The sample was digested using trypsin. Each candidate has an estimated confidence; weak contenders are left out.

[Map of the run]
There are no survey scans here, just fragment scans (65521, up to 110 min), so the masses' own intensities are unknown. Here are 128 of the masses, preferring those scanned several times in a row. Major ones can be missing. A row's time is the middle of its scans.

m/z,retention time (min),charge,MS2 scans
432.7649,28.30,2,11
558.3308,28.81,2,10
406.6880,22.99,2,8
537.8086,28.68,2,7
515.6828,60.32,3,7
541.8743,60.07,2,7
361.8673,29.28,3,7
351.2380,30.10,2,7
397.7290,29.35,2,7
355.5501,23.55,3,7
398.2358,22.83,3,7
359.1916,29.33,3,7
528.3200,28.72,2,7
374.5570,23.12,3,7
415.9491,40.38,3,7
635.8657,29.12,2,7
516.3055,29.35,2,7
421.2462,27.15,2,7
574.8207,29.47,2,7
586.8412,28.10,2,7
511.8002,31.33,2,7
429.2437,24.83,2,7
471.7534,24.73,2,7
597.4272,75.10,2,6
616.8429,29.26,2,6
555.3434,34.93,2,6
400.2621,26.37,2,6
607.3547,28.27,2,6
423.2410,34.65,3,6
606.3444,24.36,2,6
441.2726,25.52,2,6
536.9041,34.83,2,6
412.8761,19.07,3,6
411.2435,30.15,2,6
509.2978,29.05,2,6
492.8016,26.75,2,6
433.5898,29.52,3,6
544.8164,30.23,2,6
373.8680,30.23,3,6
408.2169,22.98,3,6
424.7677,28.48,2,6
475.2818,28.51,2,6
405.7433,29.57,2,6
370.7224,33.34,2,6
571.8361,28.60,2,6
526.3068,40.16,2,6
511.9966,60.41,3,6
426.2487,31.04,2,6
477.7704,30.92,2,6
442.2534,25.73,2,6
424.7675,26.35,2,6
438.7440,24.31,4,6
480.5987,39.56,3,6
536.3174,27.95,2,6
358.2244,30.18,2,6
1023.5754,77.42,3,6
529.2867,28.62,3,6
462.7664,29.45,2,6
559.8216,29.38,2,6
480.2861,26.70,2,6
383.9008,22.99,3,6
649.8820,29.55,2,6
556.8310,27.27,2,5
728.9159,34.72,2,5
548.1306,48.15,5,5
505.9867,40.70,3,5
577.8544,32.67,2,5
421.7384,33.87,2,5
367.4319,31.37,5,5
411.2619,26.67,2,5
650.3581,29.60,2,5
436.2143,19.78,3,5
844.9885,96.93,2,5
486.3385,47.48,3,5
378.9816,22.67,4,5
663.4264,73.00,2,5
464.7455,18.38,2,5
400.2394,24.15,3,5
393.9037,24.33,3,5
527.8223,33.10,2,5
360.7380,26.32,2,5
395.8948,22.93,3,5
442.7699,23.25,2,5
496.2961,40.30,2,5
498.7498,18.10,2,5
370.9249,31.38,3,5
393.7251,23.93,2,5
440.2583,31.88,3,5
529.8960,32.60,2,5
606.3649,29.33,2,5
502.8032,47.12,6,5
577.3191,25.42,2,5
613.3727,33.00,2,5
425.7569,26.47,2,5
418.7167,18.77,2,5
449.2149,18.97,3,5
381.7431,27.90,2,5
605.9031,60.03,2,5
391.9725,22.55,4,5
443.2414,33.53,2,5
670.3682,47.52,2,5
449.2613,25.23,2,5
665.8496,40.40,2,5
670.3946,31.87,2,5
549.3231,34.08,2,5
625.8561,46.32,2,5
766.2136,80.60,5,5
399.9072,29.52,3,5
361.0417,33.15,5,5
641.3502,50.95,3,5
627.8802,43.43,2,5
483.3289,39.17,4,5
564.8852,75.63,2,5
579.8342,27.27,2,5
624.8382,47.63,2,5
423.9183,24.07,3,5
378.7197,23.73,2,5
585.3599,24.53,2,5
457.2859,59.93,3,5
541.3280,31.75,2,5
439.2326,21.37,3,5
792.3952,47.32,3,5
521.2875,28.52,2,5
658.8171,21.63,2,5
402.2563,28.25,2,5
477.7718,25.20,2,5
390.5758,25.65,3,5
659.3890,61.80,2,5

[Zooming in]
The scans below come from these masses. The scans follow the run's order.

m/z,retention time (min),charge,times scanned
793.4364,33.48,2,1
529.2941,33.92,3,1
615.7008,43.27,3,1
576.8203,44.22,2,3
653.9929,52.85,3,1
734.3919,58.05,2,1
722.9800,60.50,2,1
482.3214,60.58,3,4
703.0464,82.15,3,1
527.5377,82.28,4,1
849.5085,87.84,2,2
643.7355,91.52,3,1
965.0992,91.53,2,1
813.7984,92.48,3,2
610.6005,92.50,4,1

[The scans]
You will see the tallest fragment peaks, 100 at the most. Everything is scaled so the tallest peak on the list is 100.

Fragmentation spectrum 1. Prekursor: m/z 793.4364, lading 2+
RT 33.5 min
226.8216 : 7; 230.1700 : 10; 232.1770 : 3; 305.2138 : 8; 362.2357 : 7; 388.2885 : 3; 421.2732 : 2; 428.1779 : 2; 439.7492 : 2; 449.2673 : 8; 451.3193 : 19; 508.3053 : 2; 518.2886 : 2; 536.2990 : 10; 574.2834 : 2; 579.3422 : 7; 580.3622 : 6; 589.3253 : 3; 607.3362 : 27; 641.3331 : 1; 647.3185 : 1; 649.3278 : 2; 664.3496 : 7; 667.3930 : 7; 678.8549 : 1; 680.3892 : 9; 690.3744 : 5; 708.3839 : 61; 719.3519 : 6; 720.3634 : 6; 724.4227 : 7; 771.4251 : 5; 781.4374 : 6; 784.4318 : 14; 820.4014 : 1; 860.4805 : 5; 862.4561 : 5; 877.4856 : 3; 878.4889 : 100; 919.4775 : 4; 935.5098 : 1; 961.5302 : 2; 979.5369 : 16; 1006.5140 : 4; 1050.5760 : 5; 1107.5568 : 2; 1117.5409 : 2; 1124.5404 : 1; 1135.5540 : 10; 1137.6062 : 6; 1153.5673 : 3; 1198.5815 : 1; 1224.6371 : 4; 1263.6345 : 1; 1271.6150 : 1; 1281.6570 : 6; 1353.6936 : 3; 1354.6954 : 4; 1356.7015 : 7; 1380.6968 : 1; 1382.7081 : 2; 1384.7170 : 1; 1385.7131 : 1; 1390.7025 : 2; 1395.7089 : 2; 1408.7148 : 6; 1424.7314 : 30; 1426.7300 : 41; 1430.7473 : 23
Peak annotations: {"tag ion": 305.2138, "b(1)": 362.2357, "a(2)": 421.2732, "internal PGGSE": 428.1779, "y(6)++": 439.7492, "b(2)": 449.2673, "y(1)": 451.3193, "a(3)": 508.3053, "b(3)-H2O": 518.2886, "b(3)": 536.2990, "a(4)": 579.3422, "y(2)": 580.3622, "b(4)-H2O": 589.3253, "b(4)": 607.3362, "y(3)": 667.3930, "a(5)": 680.3892, "b(5)-H2O": 690.3744, "b(5)": 708.3839, "y(5)": 781.4374, "p-H2O++": 784.4318, "y(6)-H2O": 860.4805, "b(7)": 862.4561, "y(6)": 878.4889, "b(8)": 919.4775, "y(7)-H2O": 961.5302, "y(7)": 979.5369, "b(9)": 1006.5140, "y(8)": 1050.5760, "a(10)": 1107.5568, "b(10)-H2O": 1117.5409, "b(10)": 1135.5540, "y(9)": 1137.6062, "y(10)": 1224.6371}
Match: [TMTpro]-GSSATPGGSEK[TMTpro]
Posterior probability: 0.99

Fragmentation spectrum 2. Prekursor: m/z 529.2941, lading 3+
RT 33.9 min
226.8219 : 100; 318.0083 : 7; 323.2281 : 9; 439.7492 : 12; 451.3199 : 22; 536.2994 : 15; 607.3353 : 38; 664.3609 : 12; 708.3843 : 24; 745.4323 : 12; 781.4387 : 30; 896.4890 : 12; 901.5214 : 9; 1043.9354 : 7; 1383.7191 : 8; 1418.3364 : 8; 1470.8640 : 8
Same neutral mass as scan 1, in a different charge state and at about the same time. Recurring here: that scan's b(3), b(4), b(5), y(1), y(5) and y(6)++.
Peak annotations: {"y(6)++": 439.7492, "y(1)": 451.3199, "b(3)": 536.2994, "b(4)": 607.3353, "b(5)": 708.3843, "y(5)": 781.4387}
Match: [TMTpro]-GSSATPGGSEK[TMTpro]
Posterior probability: 0.99

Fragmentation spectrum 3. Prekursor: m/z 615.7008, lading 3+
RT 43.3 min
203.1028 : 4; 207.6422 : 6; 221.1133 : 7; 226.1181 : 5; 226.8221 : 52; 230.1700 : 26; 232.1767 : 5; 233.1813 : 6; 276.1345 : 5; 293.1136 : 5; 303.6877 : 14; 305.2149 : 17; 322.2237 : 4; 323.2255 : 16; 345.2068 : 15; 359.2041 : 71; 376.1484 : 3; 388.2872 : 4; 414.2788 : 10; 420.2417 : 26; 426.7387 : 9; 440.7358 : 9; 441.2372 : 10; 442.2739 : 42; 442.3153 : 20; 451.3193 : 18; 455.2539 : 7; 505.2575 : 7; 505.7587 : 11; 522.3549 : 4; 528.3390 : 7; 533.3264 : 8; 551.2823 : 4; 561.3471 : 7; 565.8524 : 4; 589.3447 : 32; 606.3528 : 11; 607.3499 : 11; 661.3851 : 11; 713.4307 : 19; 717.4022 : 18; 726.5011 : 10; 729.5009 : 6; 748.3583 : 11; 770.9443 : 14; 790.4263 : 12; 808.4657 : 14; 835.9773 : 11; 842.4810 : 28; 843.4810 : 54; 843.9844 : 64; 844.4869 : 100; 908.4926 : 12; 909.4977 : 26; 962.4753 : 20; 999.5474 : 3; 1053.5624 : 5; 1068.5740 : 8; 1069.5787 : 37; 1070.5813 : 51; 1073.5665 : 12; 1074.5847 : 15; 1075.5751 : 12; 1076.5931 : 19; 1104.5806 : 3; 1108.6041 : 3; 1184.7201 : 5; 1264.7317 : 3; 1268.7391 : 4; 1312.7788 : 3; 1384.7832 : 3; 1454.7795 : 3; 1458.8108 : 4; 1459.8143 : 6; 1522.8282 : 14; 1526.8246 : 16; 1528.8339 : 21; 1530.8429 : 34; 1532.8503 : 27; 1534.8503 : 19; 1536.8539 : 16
Peak annotations: {"tag ion": 305.2149, "b(1)": 420.2417, "y(2)++": 442.3153, "y(1)": 451.3193, "y(4)++": 528.3390, "b(2)": 533.3264, "b(3)": 661.3851, "y(7)++": 713.4307, "b(4)": 790.4263, "b(6)": 962.4753, "y(5)": 1184.7201, "y(6)": 1312.7788}
Match: [TMTpro]-DLQEGDK[TMTpro]K[TMTpro]
Posterior probability: 0.90

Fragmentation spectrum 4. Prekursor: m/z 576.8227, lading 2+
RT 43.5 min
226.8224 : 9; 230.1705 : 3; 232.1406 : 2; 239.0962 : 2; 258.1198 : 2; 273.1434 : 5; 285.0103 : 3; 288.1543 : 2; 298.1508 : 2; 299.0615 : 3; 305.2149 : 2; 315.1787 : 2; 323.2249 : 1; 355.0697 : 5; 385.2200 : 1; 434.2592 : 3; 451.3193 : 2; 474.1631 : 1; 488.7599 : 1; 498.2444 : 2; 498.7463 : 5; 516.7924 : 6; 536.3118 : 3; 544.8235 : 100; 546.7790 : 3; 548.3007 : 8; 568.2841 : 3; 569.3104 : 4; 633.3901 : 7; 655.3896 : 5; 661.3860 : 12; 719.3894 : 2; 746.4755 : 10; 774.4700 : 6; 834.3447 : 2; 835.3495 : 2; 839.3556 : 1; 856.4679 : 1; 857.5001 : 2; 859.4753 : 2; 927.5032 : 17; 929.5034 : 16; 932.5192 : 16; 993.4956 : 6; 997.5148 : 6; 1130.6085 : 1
Peak annotations: {"y(2)": 232.1406, "tag ion": 305.2149, "y(3)-CH4SO": 315.1787, "b(1)": 434.2592, "p-CH4SO++": 544.8235, "b(2)": 548.3007, "a(3)": 633.3901, "y(6)-CH4SO": 655.3896, "b(3)": 661.3860, "y(6)": 719.3894, "a(4)": 746.4755, "b(4)": 774.4700}
Match: [TMTpro]-ENIIM[Oxidation]GR
Posterior probability: 0.90

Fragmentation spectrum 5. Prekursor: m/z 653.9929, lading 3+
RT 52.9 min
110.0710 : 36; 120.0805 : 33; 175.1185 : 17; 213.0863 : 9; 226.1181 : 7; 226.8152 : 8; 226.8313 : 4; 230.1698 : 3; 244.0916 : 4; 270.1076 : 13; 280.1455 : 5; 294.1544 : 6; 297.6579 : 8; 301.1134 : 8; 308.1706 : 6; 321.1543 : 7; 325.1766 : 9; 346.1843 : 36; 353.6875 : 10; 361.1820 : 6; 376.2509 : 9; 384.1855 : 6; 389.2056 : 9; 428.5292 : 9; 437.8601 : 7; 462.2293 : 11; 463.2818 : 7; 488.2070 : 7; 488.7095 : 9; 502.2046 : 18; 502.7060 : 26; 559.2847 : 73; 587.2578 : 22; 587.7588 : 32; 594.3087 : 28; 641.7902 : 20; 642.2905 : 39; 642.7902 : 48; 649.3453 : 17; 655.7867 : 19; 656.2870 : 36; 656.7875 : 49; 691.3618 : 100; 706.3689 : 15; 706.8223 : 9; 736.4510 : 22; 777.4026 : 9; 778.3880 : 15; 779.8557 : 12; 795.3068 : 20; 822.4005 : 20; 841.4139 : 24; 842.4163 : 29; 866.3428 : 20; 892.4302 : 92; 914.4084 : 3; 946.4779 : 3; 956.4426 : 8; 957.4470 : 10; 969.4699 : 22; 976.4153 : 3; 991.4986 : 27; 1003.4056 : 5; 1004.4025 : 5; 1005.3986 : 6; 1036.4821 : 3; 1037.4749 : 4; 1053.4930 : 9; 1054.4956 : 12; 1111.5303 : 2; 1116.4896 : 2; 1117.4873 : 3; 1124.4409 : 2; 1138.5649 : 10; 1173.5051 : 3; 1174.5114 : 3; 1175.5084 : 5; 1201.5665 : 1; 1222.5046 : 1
Peak annotations: {"imm H": 110.0710, "imm F": 120.0805, "y(1)": 175.1185, "internal Q[Deamidated]GG": 244.0916, "y(5)++": 297.6579, "internal GGAD": 301.1134, "y(6)++": 346.1843, "b(1)": 376.2509, "b(2)": 463.2818, "y(5)": 594.3087, "b(4)": 649.3453, "y(6)": 691.3618, "b(5)": 706.3689, "b(6)": 777.4026, "y(7)": 822.4005, "b(7)": 892.4302, "y(8)": 969.4699, "b(8)": 991.4986, "b(9)": 1138.5649}
Match: [TMTpro]-ASQ[Deamidated]GGADVFMPPANHR
Posterior probability: 0.95

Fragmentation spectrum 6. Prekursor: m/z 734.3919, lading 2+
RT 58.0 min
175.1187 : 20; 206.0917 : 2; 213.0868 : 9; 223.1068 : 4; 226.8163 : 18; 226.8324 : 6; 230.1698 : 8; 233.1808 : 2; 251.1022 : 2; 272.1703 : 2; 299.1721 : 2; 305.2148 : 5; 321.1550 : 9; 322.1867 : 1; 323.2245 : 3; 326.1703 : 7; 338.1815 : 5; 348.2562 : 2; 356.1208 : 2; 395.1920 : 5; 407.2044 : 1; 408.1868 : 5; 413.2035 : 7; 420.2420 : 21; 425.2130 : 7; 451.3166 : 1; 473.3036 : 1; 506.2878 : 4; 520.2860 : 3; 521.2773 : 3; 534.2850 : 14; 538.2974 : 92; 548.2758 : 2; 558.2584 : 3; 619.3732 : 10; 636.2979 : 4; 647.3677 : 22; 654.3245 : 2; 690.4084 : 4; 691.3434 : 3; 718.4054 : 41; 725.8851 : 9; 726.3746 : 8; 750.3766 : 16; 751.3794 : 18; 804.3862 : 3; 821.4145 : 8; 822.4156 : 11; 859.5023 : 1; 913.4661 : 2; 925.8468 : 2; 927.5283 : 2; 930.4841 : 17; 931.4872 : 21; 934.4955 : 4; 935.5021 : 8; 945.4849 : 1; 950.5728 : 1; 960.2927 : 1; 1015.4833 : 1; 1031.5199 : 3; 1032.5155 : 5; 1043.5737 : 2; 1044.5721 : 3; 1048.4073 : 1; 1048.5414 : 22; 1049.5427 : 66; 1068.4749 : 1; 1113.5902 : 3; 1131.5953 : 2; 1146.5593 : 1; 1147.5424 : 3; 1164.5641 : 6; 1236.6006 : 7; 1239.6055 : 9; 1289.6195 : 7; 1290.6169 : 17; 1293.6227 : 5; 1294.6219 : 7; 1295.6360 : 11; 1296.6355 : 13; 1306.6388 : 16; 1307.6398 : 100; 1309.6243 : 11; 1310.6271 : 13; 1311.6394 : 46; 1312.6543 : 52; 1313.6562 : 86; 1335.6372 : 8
Peak annotations: {"y(1)": 175.1187, "internal NLA": 299.1721, "tag ion": 305.2148, "y(2)-NH3": 321.1550, "internal PDL": 326.1703, "y(2)": 338.1815, "y(3)-H2O": 407.2044, "y(3)-NH3": 408.1868, "internal PDLS": 413.2035, "b(1)": 420.2420, "y(3)": 425.2130, "a(2)": 506.2878, "y(4)-H2O": 520.2860, "b(2)": 534.2850, "y(4)": 538.2974, "a(3)": 619.3732, "y(5)-NH3": 636.2979, "b(3)": 647.3677, "a(4)": 690.4084, "b(4)": 718.4054, "y(6)": 750.3766, "y(7)-NH3": 804.3862, "y(7)": 821.4145, "b(6)-NH3": 913.4661, "b(6)": 930.4841, "y(8)": 934.4955, "y(9)-NH3": 1031.5199, "b(7)": 1043.5737, "b(7) M+1": 1044.5721, "y(9)": 1048.5414}
Match: [TMTpro]-DNLAPDLSYR
Posterior probability: 0.99

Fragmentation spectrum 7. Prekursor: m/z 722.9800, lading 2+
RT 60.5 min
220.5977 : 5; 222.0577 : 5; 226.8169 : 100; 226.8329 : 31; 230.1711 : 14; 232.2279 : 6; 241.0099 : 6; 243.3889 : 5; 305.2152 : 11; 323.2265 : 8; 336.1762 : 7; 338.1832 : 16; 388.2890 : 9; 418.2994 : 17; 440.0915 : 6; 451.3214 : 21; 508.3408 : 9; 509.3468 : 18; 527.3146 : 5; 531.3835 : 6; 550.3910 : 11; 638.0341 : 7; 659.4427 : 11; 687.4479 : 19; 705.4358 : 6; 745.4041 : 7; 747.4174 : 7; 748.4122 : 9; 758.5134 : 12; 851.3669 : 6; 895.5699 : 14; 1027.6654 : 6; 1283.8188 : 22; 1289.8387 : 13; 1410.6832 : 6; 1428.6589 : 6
Peak annotations: {"tag ion": 305.2152, "b(1)": 418.2994, "y(1)": 451.3214, "b(2)": 531.3835, "y(2)": 550.3910, "b(3)": 659.4427, "y(3)": 687.4479, "b(4)": 758.5134, "b(5)": 895.5699, "y(6)": 1027.6654}
Match: [TMTpro]-IIQVHVK[TMTpro]
Posterior probability: 0.99

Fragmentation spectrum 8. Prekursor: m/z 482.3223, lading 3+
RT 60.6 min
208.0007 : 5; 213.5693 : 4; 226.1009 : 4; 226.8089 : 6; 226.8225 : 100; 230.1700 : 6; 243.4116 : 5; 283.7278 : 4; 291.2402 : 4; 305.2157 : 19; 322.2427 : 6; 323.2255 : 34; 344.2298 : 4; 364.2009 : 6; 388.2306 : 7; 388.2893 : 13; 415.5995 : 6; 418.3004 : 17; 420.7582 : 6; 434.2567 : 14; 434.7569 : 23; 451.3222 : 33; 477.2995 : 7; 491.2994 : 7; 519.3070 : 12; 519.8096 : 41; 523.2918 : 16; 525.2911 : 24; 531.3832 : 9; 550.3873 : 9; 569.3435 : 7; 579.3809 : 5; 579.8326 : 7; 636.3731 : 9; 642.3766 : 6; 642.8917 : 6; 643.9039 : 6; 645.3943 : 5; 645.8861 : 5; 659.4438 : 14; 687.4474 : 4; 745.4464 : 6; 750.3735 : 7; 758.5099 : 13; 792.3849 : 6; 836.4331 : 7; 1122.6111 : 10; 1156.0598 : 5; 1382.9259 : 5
Same neutral mass as scan 7, at another charge and at about the same time. Shared peaks include that scan's b(1), b(2), b(3), b(4), y(1), y(2) and y(3).
Peak annotations: {"tag ion": 305.2157, "y(3)++": 344.2298, "b(1)": 418.3004, "y(1)": 451.3222, "b(2)": 531.3832, "y(2)": 550.3873, "b(3)": 659.4438, "y(3)": 687.4474, "b(4)": 758.5099}
Match: [TMTpro]-IIQVHVK[TMTpro]
Posterior probability: 0.99

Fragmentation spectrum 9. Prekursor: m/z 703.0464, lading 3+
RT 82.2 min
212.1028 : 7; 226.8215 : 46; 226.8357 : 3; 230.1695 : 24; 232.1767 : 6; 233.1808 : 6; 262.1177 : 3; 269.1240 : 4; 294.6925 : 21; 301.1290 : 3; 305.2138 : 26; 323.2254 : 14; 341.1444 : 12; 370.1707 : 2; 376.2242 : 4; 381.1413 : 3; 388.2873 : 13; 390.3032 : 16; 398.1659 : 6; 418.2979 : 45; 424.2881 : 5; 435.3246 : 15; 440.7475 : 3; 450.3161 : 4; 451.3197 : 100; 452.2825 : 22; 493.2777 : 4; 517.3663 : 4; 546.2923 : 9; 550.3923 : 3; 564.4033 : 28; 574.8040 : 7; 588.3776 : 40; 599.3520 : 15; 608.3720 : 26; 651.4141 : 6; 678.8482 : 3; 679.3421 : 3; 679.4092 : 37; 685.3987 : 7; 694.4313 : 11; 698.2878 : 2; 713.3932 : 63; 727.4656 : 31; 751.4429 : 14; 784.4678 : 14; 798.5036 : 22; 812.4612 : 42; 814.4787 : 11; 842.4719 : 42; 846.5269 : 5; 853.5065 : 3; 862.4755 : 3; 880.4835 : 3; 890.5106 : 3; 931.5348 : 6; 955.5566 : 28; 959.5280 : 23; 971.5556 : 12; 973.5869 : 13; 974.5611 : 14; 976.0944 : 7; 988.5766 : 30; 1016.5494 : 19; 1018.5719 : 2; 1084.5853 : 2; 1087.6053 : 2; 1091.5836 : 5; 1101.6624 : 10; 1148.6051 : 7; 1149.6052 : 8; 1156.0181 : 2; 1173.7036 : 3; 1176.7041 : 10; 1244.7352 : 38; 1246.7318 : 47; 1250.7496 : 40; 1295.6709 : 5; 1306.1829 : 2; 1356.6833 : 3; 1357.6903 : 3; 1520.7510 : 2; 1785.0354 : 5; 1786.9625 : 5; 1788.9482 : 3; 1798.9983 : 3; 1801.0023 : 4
Peak annotations: {"internal GPN": 269.1240, "y(2)++": 294.6925, "tag ion": 305.2138, "internal PNE": 341.1444, "y(3)++": 376.2242, "internal GPNE": 398.1659, "a(1)": 424.2881, "y(4)++": 440.7475, "y(1)": 451.3197, "b(1)": 452.2825, "y(6)++": 546.2923, "y(7)++": 574.8040, "y(2)": 588.3776, "b(2)": 599.3520, "a(3)": 685.3987, "b(3)": 713.3932, "y(3)": 751.4429, "a(4)": 784.4678, "b(4)": 812.4612, "y(4)-H2O": 862.4755, "y(4)": 880.4835, "a(5)": 931.5348, "b(5)": 959.5280, "b(6)": 1016.5494, "y(6)": 1091.5836, "y(7)": 1148.6051, "y(7) M+1": 1149.6052, "y(8)": 1295.6709, "b(9)": 1356.6833, "b(9) M+1": 1357.6903}
Match: [TMTpro]-FFNVFGPNEYHK[TMTpro]
Posterior probability: 0.99

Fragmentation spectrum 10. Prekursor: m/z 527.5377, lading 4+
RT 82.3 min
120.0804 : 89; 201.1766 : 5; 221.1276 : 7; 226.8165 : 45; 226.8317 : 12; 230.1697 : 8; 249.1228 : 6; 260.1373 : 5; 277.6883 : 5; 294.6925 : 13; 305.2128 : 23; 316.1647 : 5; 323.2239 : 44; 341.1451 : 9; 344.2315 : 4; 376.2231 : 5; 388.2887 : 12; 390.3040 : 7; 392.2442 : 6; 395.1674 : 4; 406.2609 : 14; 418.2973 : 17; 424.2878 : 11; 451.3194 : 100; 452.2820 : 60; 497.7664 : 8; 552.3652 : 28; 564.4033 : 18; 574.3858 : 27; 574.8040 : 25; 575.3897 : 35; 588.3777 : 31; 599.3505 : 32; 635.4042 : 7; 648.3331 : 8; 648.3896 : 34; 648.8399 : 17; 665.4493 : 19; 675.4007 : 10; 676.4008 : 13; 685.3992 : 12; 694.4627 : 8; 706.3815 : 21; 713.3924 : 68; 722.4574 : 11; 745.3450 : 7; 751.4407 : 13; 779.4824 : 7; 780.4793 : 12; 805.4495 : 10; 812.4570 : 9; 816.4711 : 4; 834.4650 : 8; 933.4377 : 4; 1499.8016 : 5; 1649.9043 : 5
The same neutral mass as scan 9, at another charge and at about the same time. Recurring here: scan 9's b(3), b(4), y(1), y(2), y(2)++, y(3), y(3)++ and y(7)++.
Peak annotations: {"imm F": 120.0804, "y(2)++": 294.6925, "tag ion": 305.2128, "internal PNE": 341.1451, "y(3)++": 376.2231, "a(1)": 424.2878, "y(1)": 451.3194, "b(1)": 452.2820, "y(5)++": 497.7664, "y(7)++": 574.8040, "y(2)": 588.3777, "b(2)": 599.3505, "y(8)++": 648.3331, "a(3)": 685.3992, "b(3)": 713.3924, "y(3)": 751.4407, "b(4)": 812.4570}
Match: [TMTpro]-FFNVFGPNEYHK[TMTpro]
Posterior probability: 0.99

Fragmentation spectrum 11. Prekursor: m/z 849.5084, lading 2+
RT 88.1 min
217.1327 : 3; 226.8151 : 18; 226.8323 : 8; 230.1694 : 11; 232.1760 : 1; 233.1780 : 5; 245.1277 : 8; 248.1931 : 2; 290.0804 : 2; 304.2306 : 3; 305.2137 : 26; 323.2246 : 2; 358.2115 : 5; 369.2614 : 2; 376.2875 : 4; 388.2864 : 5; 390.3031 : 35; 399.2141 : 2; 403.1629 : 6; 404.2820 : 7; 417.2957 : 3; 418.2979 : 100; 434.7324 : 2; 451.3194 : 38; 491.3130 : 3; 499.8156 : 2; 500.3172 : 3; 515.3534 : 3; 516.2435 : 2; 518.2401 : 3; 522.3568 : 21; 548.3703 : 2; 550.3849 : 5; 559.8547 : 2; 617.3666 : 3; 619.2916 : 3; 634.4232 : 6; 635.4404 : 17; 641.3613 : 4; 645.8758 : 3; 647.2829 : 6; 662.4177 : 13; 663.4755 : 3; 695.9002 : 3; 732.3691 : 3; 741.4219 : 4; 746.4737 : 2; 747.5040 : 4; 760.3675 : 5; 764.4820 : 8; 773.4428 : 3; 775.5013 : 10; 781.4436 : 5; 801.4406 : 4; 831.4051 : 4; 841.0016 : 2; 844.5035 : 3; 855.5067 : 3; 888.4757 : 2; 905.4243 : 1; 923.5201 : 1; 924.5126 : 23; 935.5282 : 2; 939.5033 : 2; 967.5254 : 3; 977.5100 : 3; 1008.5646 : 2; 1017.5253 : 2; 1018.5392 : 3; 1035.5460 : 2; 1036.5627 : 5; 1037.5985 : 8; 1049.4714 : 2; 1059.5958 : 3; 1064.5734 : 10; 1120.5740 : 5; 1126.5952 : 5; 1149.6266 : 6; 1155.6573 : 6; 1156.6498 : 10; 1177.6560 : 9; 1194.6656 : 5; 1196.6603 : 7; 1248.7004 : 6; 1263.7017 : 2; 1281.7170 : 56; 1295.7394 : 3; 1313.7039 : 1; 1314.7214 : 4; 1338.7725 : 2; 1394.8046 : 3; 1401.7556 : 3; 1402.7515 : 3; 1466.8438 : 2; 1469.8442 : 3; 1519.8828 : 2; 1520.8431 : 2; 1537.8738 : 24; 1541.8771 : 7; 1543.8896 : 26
Peak annotations: {"tag ion": 305.2137, "a(1)": 376.2875, "b(1)": 404.2820, "y(1)": 451.3194, "b(2)": 491.3130, "y(2)": 550.3849, "y(3)": 663.4755, "b(4)": 801.4406, "p-NH3++": 841.0016, "b(5)": 888.4757, "b(6)-H2O": 1017.5253, "b(6)": 1035.5460}
Match: [TMTpro]-VSFYSFIVK[TMTpro]
Posterior probability: 0.90

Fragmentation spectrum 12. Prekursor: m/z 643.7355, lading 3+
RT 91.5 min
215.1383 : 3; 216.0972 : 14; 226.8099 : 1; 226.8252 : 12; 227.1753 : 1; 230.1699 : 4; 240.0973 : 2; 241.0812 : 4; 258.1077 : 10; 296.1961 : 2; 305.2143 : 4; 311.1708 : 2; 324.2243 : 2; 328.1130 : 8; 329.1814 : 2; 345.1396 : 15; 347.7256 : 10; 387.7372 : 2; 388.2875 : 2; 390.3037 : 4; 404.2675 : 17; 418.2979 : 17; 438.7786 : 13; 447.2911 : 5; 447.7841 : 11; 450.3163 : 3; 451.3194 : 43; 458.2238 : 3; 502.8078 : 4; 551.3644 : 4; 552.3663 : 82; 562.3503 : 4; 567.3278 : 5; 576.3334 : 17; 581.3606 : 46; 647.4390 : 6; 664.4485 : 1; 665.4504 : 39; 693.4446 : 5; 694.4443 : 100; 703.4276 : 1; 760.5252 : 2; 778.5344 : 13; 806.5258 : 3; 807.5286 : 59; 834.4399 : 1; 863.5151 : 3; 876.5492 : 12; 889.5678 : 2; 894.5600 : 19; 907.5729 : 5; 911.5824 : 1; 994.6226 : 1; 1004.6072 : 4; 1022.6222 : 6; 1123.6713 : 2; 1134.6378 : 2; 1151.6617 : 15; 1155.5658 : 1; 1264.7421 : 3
Peak annotations: {"internal LT": 215.1383, "internal SQ": 216.0972, "internal LL": 227.1753, "internal QE-H2O": 240.0973, "internal QE": 258.1077, "tag ion": 305.2143, "internal LSQ-H2O": 311.1708, "y(3)-H2O++": 324.2243, "internal LSQ": 329.1814, "internal SQE": 345.1396, "a(1)": 390.3037, "b(1)": 418.2979, "y(1)": 451.3194, "internal LSQE": 458.2238, "y(2)": 552.3663, "b(2)": 581.3606, "y(3)-H2O": 647.4390, "y(3)": 665.4504, "b(3)": 694.4443, "y(4)-H2O": 760.5252, "y(4)": 778.5344, "b(4)": 807.5286, "b(5)-H2O": 876.5492, "y(5)-H2O": 889.5678, "b(5)": 894.5600, "y(5)": 907.5729, "a(6)": 994.6226, "b(6)-H2O": 1004.6072, "b(6)": 1022.6222, "a(7)": 1123.6713, "b(7)-NH3": 1134.6378, "b(7)": 1151.6617, "b(8)": 1264.7421}
Match: [TMTpro]-LYLLSQELLTK[TMTpro]
Posterior probability: 0.99

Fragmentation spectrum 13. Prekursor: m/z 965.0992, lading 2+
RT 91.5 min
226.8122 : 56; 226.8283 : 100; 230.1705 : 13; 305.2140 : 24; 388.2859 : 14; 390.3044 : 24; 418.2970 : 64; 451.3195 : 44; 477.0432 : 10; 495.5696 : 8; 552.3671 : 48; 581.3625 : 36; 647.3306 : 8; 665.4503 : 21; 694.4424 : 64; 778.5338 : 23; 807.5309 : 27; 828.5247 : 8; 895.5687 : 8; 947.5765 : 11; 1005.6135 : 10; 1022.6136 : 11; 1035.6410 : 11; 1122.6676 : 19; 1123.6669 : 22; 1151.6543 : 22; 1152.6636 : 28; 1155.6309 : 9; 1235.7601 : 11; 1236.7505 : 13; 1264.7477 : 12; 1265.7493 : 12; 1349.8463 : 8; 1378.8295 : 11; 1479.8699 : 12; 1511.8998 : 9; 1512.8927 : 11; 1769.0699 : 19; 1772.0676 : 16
Same neutral mass as scan 12, in a different charge state and at about the same time. Shared peaks include that scan's b(4), b(6), b(7), b(8), y(1), y(2), y(3) and y(4).
Peak annotations: {"tag ion": 305.2140, "a(1)": 390.3044, "b(1)": 418.2970, "y(1)": 451.3195, "y(2)": 552.3671, "b(2)": 581.3625, "y(3)": 665.4503, "b(3)": 694.4424, "y(4)": 778.5338, "b(4)": 807.5309, "b(6)": 1022.6136, "y(6)": 1035.6410, "y(7)": 1122.6676, "a(7)": 1123.6669, "b(7)": 1151.6543, "b(7) M+1": 1152.6636, "y(8)": 1235.7601, "a(8)": 1236.7505, "b(8)": 1264.7477, "b(8) M+1": 1265.7493, "y(10)": 1511.8998, "y(10) M+1": 1512.8927}
Match: [TMTpro]-LYLLSQELLTK[TMTpro]
Posterior probability: 0.99

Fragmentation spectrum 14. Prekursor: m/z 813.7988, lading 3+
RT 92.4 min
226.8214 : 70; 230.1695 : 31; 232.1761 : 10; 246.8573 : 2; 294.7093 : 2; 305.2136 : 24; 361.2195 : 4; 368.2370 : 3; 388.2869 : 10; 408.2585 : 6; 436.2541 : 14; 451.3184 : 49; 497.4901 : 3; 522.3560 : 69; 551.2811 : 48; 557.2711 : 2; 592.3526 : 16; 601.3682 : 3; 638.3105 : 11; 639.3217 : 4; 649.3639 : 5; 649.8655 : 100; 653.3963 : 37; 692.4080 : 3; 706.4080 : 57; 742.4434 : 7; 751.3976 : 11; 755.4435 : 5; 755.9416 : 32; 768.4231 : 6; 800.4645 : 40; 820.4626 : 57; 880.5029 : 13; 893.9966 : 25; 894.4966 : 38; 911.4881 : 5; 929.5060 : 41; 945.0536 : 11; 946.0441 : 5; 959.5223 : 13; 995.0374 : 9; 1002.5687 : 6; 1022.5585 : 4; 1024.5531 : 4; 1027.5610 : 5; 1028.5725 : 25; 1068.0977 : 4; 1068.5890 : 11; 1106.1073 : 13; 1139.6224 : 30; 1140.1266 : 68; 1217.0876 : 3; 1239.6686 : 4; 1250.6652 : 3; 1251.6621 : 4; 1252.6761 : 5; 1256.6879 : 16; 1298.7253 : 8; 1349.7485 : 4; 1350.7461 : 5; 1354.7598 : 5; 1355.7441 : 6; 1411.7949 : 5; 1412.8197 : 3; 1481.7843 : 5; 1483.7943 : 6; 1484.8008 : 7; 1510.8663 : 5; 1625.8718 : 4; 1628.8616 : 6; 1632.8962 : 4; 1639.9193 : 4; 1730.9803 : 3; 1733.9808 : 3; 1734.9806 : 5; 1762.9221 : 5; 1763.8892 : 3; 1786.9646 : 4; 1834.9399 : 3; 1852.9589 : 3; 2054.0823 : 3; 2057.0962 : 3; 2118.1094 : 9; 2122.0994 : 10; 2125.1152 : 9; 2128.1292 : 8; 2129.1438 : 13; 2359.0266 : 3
Peak annotations: {"tag ion": 305.2136, "a(1)": 408.2585, "b(1)": 436.2541, "y(1)": 451.3184, "y(2)": 522.3560, "b(2)": 551.2811, "b(5)++": 592.3526, "b(3)": 638.3105, "b(6)++": 649.8655, "y(3)": 653.3963, "b(7)++": 706.4080, "b(4)": 751.3976, "b(8)++": 755.9416, "y(4)": 800.4645, "b(9)++": 820.4626, "b(10)++": 893.9966, "b(10)++ M+1": 894.4966, "y(5)-H2O": 911.4881, "y(5)": 929.5060, "y(11)++": 945.0536, "b(11)++": 959.5223, "b(12)++": 995.0374, "y(12)++": 1002.5687, "y(6)": 1028.5725, "y(8)-NH3": 1239.6686, "y(8)": 1256.6879, "b(6)": 1298.7253, "b(8)": 1510.8663, "b(9)": 1639.9193}
Match: [TMTpro]-MDSLK[TMTpro]DLVEFMAK[TMTpro]
Posterior probability: 0.99

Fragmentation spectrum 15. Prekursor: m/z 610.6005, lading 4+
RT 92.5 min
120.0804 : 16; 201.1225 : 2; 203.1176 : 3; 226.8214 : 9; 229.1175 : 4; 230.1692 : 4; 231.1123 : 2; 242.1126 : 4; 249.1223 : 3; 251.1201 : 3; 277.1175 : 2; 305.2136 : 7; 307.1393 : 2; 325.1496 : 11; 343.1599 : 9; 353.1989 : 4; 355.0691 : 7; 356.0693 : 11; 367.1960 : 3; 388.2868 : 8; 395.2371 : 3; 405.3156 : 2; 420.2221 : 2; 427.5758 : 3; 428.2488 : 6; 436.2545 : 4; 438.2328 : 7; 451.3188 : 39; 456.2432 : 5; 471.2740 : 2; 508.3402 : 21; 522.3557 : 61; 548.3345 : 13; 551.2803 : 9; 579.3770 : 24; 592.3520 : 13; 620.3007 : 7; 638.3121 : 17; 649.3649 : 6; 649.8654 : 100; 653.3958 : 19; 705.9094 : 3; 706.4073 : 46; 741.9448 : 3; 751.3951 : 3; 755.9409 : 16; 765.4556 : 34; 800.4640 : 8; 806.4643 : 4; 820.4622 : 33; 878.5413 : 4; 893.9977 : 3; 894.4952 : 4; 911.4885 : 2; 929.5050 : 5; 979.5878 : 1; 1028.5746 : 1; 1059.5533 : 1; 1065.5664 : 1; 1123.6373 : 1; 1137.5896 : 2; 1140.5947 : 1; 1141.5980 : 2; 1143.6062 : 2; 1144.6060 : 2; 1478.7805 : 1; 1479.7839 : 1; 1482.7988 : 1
The same neutral mass as scan 14, at another charge and at about the same time. Shared peaks include that scan's b(9)++, b(10)++, y(1), y(2), y(3), y(4), y(5) and y(6).
Peak annotations: {"imm F": 120.0804, "internal SL": 201.1225, "internal DL": 229.1175, "internal EF-CO": 249.1223, "internal EF": 277.1175, "tag ion": 305.2136, "b(1)": 436.2545, "y(1)": 451.3188, "y(2)": 522.3557, "internal K[TMTpro]D": 548.3345, "b(2)": 551.2803, "b(5)++": 592.3520, "b(3)-H2O": 620.3007, "b(3)": 638.3121, "b(6)++": 649.8654, "y(3)": 653.3958, "b(7)++": 706.4073, "b(4)": 751.3951, "b(8)++": 755.9409, "y(4)": 800.4640, "b(9)++": 820.4622, "b(10)++": 893.9977, "b(10)++ M+1": 894.4952, "y(5)-H2O": 911.4885, "y(5)": 929.5050, "y(6)": 1028.5746, "y(7)-H2O": 1123.6373}
Match: [TMTpro]-MDSLK[TMTpro]DLVEFMAK[TMTpro]
Posterior probability: 0.99

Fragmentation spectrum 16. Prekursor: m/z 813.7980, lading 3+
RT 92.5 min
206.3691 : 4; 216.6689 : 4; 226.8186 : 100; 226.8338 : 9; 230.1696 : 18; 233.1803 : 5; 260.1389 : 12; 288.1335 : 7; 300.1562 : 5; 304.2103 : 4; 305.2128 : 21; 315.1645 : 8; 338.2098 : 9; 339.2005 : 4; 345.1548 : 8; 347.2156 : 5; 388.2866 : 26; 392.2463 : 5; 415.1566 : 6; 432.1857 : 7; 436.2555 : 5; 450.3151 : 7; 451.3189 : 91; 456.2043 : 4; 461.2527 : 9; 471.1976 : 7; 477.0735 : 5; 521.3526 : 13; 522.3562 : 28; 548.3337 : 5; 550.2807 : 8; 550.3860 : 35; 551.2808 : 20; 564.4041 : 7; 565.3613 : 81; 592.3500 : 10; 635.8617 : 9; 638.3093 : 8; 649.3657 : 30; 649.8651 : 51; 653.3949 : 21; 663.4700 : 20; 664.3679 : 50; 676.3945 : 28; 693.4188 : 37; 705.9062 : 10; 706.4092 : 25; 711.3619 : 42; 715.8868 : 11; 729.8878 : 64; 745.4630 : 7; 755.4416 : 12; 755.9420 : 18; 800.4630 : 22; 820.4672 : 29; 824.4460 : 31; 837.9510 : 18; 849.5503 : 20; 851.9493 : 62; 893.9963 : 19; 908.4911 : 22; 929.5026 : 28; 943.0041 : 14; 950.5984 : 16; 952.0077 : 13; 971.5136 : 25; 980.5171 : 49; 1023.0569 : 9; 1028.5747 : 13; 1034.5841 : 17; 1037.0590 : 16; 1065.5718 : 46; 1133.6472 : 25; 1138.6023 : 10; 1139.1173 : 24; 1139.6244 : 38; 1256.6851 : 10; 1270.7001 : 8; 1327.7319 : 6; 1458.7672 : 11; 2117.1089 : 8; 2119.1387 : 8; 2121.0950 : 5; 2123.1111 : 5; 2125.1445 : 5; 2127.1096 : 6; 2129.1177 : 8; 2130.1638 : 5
Same neutral mass as scan 15, in a different charge state and at about the same time. Shared peaks include that scan's b(9)++, b(10)++, y(1), y(2), y(3), y(4), y(5) and y(6).
Peak annotations: {"tag ion": 305.2128, "b(1)": 436.2555, "y(1)": 451.3189, "y(2)": 522.3562, "b(2)": 551.2808, "b(5)++": 592.3500, "b(3)": 638.3093, "b(6)++": 649.8651, "y(3)": 653.3949, "b(7)++": 706.4092, "b(8)++": 755.9420, "y(4)": 800.4630, "b(9)++": 820.4672, "b(10)++": 893.9963, "y(5)": 929.5026, "y(6)": 1028.5747, "y(8)": 1256.6851}
Match: [TMTpro]-MDSLK[TMTpro]DLVEFMAK[TMTpro]
Posterior probability: 0.99

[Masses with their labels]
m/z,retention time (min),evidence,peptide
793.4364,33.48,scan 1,[TMTpro]-GSSATPGGSEK[TMTpro]
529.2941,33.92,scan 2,[TMTpro]-GSSATPGGSEK[TMTpro]
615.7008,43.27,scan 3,[TMTpro]-DLQEGDK[TMTpro]K[TMTpro]
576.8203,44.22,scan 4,[TMTpro]-ENIIM[Oxidation]GR
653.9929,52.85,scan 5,[TMTpro]-ASQ[Deamidated]GGADVFMPPANHR
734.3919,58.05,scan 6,[TMTpro]-DNLAPDLSYR
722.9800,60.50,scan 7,[TMTpro]-IIQVHVK[TMTpro]
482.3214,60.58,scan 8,[TMTpro]-IIQVHVK[TMTpro]
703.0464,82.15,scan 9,[TMTpro]-FFNVFGPNEYHK[TMTpro]
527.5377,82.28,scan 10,[TMTpro]-FFNVFGPNEYHK[TMTpro]
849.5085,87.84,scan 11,[TMTpro]-VSFYSFIVK[TMTpro]
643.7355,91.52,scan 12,[TMTpro]-LYLLSQELLTK[TMTpro]
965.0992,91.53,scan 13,[TMTpro]-LYLLSQELLTK[TMTpro]
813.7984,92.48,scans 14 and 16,[TMTpro]-MDSLK[TMTpro]DLVEFMAK[TMTpro]
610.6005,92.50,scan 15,[TMTpro]-MDSLK[TMTpro]DLVEFMAK[TMTpro]